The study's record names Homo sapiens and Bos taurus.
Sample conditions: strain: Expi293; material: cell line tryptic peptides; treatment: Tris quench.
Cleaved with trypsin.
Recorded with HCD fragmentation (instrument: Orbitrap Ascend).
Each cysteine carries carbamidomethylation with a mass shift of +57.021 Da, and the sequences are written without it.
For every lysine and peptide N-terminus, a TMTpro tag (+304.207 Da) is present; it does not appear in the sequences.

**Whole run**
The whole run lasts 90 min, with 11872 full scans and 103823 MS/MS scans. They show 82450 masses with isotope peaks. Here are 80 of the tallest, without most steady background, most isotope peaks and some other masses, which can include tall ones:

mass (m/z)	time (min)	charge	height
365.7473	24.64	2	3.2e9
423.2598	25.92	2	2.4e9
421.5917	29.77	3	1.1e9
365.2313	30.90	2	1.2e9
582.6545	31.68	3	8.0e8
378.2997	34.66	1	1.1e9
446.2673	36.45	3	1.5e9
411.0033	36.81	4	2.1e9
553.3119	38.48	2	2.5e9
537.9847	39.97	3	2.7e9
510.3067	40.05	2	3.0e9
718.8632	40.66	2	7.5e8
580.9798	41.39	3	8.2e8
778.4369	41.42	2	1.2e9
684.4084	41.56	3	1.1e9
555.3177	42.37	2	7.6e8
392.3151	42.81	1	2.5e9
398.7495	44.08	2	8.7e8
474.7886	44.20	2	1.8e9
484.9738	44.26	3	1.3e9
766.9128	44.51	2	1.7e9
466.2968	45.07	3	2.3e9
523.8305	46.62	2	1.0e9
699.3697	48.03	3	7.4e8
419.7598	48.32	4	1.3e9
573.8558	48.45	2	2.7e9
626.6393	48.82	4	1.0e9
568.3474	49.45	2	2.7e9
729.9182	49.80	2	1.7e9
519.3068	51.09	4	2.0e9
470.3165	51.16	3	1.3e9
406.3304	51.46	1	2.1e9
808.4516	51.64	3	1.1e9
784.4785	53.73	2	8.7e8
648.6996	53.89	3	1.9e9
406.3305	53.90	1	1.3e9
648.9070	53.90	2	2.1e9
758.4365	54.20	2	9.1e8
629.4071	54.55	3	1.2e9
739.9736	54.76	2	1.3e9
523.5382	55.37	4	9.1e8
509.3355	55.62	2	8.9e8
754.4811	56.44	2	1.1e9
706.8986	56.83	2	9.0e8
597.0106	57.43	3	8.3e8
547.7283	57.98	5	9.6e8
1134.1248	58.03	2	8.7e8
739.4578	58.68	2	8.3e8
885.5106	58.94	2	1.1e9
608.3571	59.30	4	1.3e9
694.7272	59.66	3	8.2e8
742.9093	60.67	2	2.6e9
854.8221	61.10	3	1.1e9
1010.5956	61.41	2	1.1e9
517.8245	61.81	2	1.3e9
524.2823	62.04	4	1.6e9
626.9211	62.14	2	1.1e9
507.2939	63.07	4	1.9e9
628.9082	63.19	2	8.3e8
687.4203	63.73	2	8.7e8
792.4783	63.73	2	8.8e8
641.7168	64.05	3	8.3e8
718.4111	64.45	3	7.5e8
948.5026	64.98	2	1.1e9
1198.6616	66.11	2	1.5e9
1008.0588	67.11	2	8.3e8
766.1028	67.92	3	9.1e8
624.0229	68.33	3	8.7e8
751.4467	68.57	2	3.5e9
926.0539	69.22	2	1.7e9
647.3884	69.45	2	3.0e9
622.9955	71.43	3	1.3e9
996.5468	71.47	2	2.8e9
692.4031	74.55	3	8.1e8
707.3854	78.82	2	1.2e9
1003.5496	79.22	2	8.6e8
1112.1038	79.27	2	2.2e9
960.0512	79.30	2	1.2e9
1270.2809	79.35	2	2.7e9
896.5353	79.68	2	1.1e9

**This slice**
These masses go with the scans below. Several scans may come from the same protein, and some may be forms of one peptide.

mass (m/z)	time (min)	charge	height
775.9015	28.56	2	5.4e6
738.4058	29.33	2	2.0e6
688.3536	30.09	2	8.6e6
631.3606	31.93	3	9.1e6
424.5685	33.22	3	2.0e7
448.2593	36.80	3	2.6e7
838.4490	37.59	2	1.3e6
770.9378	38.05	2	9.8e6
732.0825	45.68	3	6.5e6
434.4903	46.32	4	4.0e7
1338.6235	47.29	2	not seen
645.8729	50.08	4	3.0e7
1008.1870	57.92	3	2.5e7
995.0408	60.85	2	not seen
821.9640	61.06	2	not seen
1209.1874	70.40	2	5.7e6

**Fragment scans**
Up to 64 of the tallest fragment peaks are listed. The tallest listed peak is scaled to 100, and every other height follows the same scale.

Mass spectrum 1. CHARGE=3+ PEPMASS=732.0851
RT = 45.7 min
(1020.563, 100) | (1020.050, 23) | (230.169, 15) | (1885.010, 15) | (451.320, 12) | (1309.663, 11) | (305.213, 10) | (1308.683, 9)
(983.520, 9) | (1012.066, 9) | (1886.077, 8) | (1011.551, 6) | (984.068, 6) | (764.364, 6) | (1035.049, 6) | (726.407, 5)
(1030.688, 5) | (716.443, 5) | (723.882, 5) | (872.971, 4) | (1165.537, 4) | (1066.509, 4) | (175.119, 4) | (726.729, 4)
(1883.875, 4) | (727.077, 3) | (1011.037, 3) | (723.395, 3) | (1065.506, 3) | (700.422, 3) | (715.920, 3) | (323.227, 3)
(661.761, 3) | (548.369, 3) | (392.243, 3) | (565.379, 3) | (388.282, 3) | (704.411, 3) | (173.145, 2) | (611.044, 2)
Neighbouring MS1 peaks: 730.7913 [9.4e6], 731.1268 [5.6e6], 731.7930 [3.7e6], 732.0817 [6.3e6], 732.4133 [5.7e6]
What each peak is:
451.320  y1
305.213  intact tag
764.364  b4
726.407  parent-NH3+++
1030.688  y3
1066.509  b7 M+1
1065.506  b7
392.243  b1
565.379  y4++
Best candidate: SQEDTEAVFKK (0.90)

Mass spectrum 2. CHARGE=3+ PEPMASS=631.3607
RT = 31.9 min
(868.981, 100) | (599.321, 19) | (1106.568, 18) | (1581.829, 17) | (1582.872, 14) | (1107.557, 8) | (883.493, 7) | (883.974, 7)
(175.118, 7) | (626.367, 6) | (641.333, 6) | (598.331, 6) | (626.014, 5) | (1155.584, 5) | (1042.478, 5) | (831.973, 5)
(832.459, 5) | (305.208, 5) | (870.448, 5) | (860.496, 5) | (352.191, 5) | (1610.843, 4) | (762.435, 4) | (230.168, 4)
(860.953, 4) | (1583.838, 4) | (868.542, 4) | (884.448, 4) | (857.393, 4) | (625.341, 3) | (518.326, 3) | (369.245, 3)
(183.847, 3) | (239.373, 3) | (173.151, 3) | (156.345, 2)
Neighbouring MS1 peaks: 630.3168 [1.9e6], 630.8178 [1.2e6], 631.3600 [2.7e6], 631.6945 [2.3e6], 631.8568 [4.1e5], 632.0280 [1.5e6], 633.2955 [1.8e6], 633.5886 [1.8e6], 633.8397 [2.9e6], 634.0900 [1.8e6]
What each peak is:
175.118  y1
641.333  y6
1155.584  y11
1042.478  y10
352.191  y3-NH3
762.435  b9++
857.393  y8
Best candidate: KLGQSESQGPPR (0.90)

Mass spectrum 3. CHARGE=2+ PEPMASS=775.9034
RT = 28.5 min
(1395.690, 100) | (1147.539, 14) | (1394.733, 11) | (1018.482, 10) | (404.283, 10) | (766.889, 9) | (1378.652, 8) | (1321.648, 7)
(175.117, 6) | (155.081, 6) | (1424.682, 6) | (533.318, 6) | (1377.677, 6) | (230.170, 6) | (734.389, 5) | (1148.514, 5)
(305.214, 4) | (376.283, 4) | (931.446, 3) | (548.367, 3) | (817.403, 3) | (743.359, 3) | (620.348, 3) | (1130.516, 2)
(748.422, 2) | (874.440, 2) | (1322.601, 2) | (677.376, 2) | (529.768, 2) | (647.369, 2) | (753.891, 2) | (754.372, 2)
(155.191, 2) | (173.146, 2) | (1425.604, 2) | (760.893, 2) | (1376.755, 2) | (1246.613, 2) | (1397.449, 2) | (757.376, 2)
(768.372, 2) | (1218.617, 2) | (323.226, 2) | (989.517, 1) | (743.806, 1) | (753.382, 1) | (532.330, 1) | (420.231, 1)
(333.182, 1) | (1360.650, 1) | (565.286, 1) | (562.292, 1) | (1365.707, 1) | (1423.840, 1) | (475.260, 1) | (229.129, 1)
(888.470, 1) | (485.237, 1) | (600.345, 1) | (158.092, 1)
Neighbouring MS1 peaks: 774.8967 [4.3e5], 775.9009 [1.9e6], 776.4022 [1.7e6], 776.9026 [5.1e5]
What each peak is:
1147.539  y13
1018.482  y12
404.283  b1
766.889  parent-H2O++
175.117  y1
533.318  b2
734.389  b5
305.214  intact tag
376.283  a1
931.446  y11
817.403  y9
620.348  b3
1130.516  y13-NH3
874.440  y10
677.376  b4
1218.617  b11
989.517  b8
333.182  y3
562.292  y6
475.260  y5
229.129  y2-NH3
888.470  b7
158.092  y1-NH3
Best candidate: VESGGPGTSAASAR (0.99)

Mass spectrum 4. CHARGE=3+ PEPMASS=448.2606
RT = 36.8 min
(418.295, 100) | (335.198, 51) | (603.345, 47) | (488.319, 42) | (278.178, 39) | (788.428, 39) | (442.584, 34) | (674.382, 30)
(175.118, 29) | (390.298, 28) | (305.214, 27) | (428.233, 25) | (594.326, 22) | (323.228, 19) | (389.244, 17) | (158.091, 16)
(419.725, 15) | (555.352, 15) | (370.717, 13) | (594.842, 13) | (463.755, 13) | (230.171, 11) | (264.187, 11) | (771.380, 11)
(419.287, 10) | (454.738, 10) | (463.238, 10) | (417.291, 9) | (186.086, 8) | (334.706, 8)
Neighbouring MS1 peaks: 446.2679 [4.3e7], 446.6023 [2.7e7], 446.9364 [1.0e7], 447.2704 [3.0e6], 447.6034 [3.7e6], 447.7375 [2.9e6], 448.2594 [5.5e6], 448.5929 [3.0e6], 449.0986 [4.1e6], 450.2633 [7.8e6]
What each peak is:
418.295  b1
335.198  b3++
603.345  y5
488.319  y4
278.178  b2++
788.428  y7
442.584  parent-NH3+++
674.382  y6
175.118  y1
390.298  a1
305.214  intact tag
428.233  b5++
389.244  y3
158.091  y1-NH3
419.725  b5-NH3++
555.352  b2
370.717  b4++
771.380  y7-NH3
454.738  y8-NH3++
463.238  y8++
186.086  internal-NA
Best candidate: IHNADVTLR (0.99)

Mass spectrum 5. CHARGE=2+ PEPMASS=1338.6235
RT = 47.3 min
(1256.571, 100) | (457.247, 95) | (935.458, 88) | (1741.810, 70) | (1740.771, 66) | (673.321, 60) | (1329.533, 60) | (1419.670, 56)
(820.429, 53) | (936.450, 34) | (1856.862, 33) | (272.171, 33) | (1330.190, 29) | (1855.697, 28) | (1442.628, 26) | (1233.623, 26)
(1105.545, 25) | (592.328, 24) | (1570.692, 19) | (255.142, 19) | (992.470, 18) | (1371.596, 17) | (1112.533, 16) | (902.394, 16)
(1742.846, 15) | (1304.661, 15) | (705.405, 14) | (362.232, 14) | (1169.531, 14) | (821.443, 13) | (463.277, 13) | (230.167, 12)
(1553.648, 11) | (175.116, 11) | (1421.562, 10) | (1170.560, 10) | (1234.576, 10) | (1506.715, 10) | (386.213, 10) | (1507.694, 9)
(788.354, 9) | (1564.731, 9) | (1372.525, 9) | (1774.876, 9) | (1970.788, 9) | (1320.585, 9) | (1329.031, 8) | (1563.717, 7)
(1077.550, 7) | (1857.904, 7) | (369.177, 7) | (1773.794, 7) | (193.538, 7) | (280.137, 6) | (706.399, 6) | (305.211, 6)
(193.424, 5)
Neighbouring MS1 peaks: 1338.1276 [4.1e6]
What each peak is:
1256.571  y12
457.247  y4
935.458  b6
1740.771  y17
673.321  y6
1419.670  b11
820.429  b5
272.171  y2
1442.628  y14
1233.623  b9
1105.545  b8
592.328  b3
1570.692  y15
255.142  y2-NH3
992.470  b7
1371.596  y13
1112.533  y10
902.394  y8
1304.661  b10
705.405  b4
362.232  b1
1169.531  y11
463.277  b2
1553.648  y15-NH3
175.116  y1
1506.715  b12
386.213  y3
788.354  y7
1564.731  b13 M+1
1563.717  b13
305.211  intact tag
Best candidate: GTELDDGIQADSGPINDTDANPR selected as M+1 (0.99)

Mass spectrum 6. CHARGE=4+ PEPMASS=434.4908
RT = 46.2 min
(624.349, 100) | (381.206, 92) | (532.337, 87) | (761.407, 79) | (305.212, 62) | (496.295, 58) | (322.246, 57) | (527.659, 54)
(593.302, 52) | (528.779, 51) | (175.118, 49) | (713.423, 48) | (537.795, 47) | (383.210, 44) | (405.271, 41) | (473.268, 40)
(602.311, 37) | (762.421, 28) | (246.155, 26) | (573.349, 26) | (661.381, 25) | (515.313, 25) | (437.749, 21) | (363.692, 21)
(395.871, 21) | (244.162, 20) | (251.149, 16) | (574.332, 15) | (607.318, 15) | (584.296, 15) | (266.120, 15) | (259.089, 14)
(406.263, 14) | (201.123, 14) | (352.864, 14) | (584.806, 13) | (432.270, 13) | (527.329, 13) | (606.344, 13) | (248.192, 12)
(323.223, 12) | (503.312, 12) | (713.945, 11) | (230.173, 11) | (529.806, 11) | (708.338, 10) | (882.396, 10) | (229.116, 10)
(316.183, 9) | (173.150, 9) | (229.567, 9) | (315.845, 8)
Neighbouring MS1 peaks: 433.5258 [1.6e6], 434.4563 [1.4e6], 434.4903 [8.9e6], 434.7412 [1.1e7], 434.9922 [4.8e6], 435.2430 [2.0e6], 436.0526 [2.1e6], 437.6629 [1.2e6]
What each peak is:
624.349  y5
381.206  y6++
532.337  b2
761.407  y6
305.212  intact tag
496.295  y4
593.302  y10-H2O++
528.779  y9-H2O++
175.118  y1
537.795  y9++
383.210  y3
405.271  a1
473.268  y8++
602.311  y10++
246.155  y2
661.381  b3
515.313  b2-NH3
437.749  y7++
251.149  internal-LH
607.318  y5-NH3
266.120  internal-HQ
259.089  internal-EE
201.123  internal-VE-CO
229.116  internal-VE
316.183  y8+++ M+1
315.845  y8+++
Best candidate: QVEEALHQLHAR (0.99)

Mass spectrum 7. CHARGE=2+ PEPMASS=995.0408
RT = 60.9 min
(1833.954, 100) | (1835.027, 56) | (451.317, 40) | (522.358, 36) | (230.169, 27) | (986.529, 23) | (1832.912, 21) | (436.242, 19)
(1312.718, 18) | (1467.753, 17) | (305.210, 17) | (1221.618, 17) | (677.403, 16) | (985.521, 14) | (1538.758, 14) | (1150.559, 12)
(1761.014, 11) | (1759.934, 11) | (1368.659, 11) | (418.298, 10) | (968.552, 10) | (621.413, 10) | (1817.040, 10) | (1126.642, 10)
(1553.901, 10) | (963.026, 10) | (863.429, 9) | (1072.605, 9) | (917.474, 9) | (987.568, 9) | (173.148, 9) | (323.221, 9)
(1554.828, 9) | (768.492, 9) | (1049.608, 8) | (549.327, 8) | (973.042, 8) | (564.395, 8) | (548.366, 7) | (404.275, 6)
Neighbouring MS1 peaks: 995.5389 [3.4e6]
What each peak is:
451.317  y1
522.358  y2
986.529  parent-NH3++
1312.718  y10
1467.753  b11
1221.618  b9
677.403  b3
1538.758  b12
1150.559  b8
1368.659  b10
1126.642  y8
768.492  y4
Best candidate: MLQGESAEAFVAK (0.98)

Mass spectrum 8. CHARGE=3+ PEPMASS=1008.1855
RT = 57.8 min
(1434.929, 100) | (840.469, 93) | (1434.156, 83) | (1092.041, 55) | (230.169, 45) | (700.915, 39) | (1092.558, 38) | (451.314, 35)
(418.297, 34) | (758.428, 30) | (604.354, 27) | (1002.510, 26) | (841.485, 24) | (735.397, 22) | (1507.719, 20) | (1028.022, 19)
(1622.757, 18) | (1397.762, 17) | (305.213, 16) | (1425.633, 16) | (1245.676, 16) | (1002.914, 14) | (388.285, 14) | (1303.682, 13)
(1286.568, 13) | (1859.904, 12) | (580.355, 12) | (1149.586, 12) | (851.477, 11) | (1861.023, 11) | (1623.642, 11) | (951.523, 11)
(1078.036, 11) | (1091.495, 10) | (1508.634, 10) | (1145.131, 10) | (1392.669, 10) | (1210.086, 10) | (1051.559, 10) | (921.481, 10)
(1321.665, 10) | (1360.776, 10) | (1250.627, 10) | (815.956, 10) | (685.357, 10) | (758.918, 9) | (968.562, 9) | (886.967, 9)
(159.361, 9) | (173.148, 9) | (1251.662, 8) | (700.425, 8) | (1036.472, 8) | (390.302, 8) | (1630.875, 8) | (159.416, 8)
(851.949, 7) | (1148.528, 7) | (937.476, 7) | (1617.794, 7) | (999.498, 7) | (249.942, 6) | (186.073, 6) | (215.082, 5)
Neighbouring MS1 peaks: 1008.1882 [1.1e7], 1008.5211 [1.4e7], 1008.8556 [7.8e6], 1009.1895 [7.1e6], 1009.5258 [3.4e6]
What each peak is:
840.469  y4
1092.041  b14++
700.915  y6++
451.314  y1
418.297  b1
758.428  y7++
604.354  b3
1002.510  parent-NH3+++
735.397  b4
1507.719  b11
1028.022  b13++
1622.757  b12
305.213  intact tag
580.355  y2
1149.586  b7
851.477  y9++
951.523  y5-NH3
1392.669  b10
1051.559  y13++
921.481  b5
1321.665  b9
1250.627  b8
815.956  y8++
390.302  a1
1630.875  y8
Best candidate: LGEMWNNTAADDKQPYEK (0.99)

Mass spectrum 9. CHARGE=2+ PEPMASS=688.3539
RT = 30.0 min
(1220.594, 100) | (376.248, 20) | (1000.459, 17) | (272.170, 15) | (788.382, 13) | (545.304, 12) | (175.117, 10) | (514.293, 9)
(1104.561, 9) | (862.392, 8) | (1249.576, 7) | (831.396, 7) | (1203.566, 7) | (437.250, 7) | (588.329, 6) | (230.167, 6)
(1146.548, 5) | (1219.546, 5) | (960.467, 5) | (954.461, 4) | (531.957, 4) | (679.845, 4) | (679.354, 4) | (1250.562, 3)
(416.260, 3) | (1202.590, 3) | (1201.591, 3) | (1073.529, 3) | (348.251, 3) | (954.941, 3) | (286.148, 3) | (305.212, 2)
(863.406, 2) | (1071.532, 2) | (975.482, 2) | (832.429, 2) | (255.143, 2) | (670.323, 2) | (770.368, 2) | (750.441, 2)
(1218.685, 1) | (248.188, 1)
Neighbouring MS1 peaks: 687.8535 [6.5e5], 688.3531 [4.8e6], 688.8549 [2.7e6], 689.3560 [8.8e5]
What each peak is:
376.248  b1
1000.459  y7
272.170  y2
175.117  y1
1104.561  b6
679.845  parent-NH3++
679.354  parent-H2O++
1202.590  b7 M+1
1201.591  b7
348.251  a1
305.212  intact tag
863.406  y6
255.143  y2-NH3
Best candidate: AHFEEWPR (0.45)

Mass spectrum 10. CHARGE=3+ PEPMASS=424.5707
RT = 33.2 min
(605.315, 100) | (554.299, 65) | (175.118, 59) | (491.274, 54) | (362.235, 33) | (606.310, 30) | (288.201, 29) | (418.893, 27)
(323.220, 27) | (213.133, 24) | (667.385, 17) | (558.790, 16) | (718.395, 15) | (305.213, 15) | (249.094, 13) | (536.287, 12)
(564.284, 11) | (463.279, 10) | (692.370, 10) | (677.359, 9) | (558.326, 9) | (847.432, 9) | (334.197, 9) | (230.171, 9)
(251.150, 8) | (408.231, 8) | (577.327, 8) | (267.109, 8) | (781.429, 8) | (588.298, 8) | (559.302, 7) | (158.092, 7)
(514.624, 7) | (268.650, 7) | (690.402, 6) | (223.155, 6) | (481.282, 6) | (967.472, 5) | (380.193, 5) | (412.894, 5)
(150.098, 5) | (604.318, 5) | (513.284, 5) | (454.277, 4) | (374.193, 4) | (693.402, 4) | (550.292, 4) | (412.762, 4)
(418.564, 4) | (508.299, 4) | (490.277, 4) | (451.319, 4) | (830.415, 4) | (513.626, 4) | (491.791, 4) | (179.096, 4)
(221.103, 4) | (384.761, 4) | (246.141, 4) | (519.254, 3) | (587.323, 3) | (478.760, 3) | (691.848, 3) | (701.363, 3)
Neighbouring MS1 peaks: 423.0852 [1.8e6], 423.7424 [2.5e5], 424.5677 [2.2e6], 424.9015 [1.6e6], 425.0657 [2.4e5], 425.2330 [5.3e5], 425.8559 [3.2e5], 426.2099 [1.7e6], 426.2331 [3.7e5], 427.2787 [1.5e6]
What each peak is:
605.315  b3
554.299  y4
175.118  y1
491.274  b2
362.235  b1
288.201  y2
418.893  parent-NH3+++
213.133  y3++
667.385  y5
718.395  b4
305.213  intact tag
249.094  internal-EH-H2O
536.287  y4-H2O
463.279  a2
847.432  b5
334.197  y5++
251.150  internal-HL
408.231  y3-NH3
577.327  a3
267.109  internal-EH
781.429  y6
588.298  b3-NH3
158.092  y1-NH3
268.650  y4-H2O++
690.402  a4
223.155  internal-HL-CO
967.472  b6-NH3
418.564  parent-H2O+++
830.415  b5-NH3
701.363  b4-NH3
Best candidate: GENLEHLR (0.99)

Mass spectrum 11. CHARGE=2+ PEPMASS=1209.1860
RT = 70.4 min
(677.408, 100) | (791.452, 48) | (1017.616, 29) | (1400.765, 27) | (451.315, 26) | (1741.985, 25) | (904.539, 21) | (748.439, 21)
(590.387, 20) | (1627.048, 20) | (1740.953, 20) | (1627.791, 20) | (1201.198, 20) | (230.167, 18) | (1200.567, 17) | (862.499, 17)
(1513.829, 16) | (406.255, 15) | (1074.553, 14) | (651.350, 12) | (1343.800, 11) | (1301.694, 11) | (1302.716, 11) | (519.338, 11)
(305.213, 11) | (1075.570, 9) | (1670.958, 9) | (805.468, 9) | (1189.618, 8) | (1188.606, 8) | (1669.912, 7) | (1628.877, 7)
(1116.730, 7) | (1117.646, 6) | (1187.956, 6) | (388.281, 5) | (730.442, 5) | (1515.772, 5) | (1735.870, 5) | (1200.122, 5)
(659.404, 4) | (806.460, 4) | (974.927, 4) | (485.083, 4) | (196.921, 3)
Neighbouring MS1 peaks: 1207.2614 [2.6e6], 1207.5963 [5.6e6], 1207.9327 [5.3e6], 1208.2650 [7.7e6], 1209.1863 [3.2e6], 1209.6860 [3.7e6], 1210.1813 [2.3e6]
What each peak is:
677.408  b4
791.452  y4
1017.616  y6
1400.765  b12
451.315  y1
904.539  y5
748.439  b5
590.387  b3
1740.953  b15
862.499  b7
1513.829  b13
406.255  b1
1074.553  b9
1343.800  y9
1301.694  b11
519.338  b2
305.213  intact tag
805.468  b6
1189.618  b10 M+1
1188.606  b10
1669.912  y13
730.442  b5-H2O
659.404  b4-H2O
Best candidate: TLASAGGPDNLVLLNPEK (0.99)

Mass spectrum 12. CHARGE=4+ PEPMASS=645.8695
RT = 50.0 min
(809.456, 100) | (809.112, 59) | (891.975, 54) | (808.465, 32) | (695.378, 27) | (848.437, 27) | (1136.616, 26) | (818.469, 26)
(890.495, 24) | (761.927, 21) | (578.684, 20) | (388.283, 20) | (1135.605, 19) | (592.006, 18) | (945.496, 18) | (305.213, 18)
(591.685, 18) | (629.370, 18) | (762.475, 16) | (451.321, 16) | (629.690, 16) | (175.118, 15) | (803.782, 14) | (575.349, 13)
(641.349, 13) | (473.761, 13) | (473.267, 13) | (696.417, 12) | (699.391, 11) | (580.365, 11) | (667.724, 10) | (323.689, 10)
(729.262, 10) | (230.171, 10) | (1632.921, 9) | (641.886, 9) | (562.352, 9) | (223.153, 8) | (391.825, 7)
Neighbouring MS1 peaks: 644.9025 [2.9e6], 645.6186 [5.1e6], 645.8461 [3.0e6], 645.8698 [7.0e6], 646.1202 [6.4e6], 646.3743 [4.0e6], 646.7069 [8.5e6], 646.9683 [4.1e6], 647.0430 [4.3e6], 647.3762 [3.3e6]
What each peak is:
808.465  y4
695.378  y3
848.437  b6
818.469  b10++
761.927  b9++
305.213  intact tag
591.685  b11+++
629.370  b12+++
451.321  y1
575.349  b3
473.267  y5++
580.365  y2
667.724  b13+++
562.352  y2-H2O
Best candidate: AAQASDLEKIHLDEK (0.99)

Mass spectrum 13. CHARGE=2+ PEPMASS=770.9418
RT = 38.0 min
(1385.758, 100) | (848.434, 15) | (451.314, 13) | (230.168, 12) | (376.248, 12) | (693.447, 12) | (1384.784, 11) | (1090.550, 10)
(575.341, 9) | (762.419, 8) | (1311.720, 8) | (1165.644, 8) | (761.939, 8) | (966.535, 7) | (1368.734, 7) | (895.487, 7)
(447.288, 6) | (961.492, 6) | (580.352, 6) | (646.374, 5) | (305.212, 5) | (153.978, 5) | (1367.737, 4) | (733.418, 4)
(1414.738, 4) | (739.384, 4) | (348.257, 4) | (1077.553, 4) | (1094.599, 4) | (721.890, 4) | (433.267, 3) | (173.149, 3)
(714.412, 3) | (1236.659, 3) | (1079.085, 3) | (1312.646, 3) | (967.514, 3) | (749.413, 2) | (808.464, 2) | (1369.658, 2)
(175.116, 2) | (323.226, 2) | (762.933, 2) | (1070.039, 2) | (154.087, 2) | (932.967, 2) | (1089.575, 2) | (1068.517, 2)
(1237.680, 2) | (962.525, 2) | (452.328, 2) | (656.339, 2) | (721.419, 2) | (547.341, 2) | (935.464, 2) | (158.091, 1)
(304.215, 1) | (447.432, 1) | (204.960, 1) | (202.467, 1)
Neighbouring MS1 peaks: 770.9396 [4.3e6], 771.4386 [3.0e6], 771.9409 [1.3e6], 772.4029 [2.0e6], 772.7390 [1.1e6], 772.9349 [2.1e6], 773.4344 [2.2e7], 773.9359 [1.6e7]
Compared with scan 12, the neutral mass is about 1039.58 Da lighter. The peaks in common include that scan's b3, b6, y1 and y2.
What each peak is:
848.434  b6
451.314  y1
376.248  b1
693.447  y3
1090.550  b8
575.341  b3
762.419  parent-NH3++
1165.644  y8
761.939  parent-H2O++
966.535  y6
895.487  y5
447.288  b2
580.352  y2
646.374  b4
305.212  intact tag
733.418  b5
348.257  a1
1077.553  y7-NH3
1094.599  y7
808.464  y4
547.341  a3
Best candidate: AAQASDLEK (0.99)

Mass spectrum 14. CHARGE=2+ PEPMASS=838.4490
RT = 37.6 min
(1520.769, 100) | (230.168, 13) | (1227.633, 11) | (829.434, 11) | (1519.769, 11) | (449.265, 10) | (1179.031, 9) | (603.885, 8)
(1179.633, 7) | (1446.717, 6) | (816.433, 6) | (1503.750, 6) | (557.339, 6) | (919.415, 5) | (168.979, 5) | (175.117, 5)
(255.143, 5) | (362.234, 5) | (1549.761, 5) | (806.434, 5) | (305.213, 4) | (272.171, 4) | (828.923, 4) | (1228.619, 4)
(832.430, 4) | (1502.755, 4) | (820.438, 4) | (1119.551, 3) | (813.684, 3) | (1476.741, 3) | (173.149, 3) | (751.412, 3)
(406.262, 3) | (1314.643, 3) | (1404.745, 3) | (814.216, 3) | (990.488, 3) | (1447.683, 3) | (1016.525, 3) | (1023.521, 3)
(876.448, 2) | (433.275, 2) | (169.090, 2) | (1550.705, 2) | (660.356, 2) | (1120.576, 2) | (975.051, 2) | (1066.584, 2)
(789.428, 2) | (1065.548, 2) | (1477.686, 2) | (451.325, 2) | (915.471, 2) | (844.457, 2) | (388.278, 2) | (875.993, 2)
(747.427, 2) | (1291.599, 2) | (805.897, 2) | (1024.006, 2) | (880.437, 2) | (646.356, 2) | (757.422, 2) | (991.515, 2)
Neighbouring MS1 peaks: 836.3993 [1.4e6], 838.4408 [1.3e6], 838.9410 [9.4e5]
What each peak is:
1227.633  y12
829.434  parent-H2O++
449.265  b2
557.339  y5
175.117  y1
255.143  y2-NH3
362.234  b1
305.213  intact tag
272.171  y2
1119.551  b9
1314.643  y13
1404.745  b12
1016.525  y10
660.356  b4
844.457  y8
757.422  y7
Best candidate: GSPNTASAEATLPR (0.90)

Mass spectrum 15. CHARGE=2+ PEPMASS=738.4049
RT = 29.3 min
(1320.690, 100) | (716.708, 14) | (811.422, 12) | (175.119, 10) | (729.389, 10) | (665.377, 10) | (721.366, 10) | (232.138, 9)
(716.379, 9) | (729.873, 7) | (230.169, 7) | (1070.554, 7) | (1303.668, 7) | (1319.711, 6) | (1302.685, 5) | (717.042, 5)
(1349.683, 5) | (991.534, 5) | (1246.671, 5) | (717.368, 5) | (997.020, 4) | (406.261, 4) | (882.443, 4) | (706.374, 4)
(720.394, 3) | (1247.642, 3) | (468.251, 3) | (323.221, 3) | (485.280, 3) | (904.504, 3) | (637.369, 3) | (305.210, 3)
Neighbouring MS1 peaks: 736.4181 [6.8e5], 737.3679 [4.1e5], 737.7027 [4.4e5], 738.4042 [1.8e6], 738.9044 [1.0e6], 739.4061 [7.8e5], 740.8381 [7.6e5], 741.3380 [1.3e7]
What each peak is:
175.119  y1
665.377  b4
1070.554  y11
991.534  b8
406.261  b1
468.251  y4-NH3
485.280  y4
904.504  b7
Best candidate: TSTAPAASPNVR (0.90)

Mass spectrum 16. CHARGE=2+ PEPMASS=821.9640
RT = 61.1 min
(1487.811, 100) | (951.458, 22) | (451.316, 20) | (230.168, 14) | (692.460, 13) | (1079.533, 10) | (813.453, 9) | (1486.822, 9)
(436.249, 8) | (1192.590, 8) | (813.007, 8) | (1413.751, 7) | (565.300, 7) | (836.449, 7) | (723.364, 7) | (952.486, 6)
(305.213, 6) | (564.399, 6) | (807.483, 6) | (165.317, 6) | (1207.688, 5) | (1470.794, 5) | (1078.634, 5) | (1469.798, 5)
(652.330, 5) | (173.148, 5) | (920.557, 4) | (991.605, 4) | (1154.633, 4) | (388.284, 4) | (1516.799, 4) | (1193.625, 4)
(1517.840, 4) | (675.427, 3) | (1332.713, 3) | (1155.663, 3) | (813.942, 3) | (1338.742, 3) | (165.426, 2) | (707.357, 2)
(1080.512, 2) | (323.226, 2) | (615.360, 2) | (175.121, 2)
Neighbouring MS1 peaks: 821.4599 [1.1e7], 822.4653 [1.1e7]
What each peak is:
451.316  y1
692.460  y3
1079.533  b7
813.453  parent-NH3++
436.249  b1
565.300  b2
836.449  b5
723.364  b4
305.213  intact tag
564.399  y2
807.483  y4
1207.688  y8
1078.634  y7
652.330  b3
920.557  y5
991.605  y6
675.427  y3-NH3
Best candidate: MESALDQLK (0.99)

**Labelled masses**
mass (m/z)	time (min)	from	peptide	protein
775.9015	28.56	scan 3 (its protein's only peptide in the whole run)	VESGGPGTSAASAR	MMTAG2 (rests on one peptide)
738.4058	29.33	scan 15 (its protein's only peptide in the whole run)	TSTAPAASPNVR	PC (rests on one peptide)
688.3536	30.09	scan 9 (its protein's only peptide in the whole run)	AHFEEWPR (only a guess)	PDE1B, if the peptide is right (rests on one peptide)
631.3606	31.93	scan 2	KLGQSESQGPPR	PSMD9
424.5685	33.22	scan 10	GENLEHLR	VAMP8
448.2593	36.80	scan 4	IHNADVTLR	DRG1
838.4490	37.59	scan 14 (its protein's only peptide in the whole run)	GSPNTASAEATLPR	BRAT1 (rests on one peptide)
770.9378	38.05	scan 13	AAQASDLEK	TALDO1
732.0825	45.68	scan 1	SQEDTEAVFKK	UTP6
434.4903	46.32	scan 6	QVEEALHQLHAR	PSMD9
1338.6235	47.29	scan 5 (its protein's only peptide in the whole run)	GTELDDGIQADSGPINDTDANPR selected as M+1	CASP7 (rests on one peptide)
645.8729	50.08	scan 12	AAQASDLEKIHLDEK	TALDO1
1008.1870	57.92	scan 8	LGEMWNNTAADDKQPYEK	HMGB1
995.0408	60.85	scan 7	MLQGESAEAFVAK	UTP6
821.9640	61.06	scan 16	MESALDQLK	TALDO1
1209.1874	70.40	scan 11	TLASAGGPDNLVLLNPEK	ADD1

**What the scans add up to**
- Scans 1 and 7: 2 peptides of U3 small nucleolar RNA-associated protein 6 homolog (UTP6, Q9NYH9). These scans cover residues 453-463 and 576-588 of its 597 residues.
- Scans 2 and 6: 2 peptides of 26S proteasome non-ATPase regulatory subunit 9 (PSMD9, O00233). These scans cover residues 92-103 and 123-134 of its 223 residues.
- Scans 12, 13 and 16: 3 peptides of Transaldolase (TALDO1, P37837). These scans cover residues 11-19 and 278-292 of its 337 residues.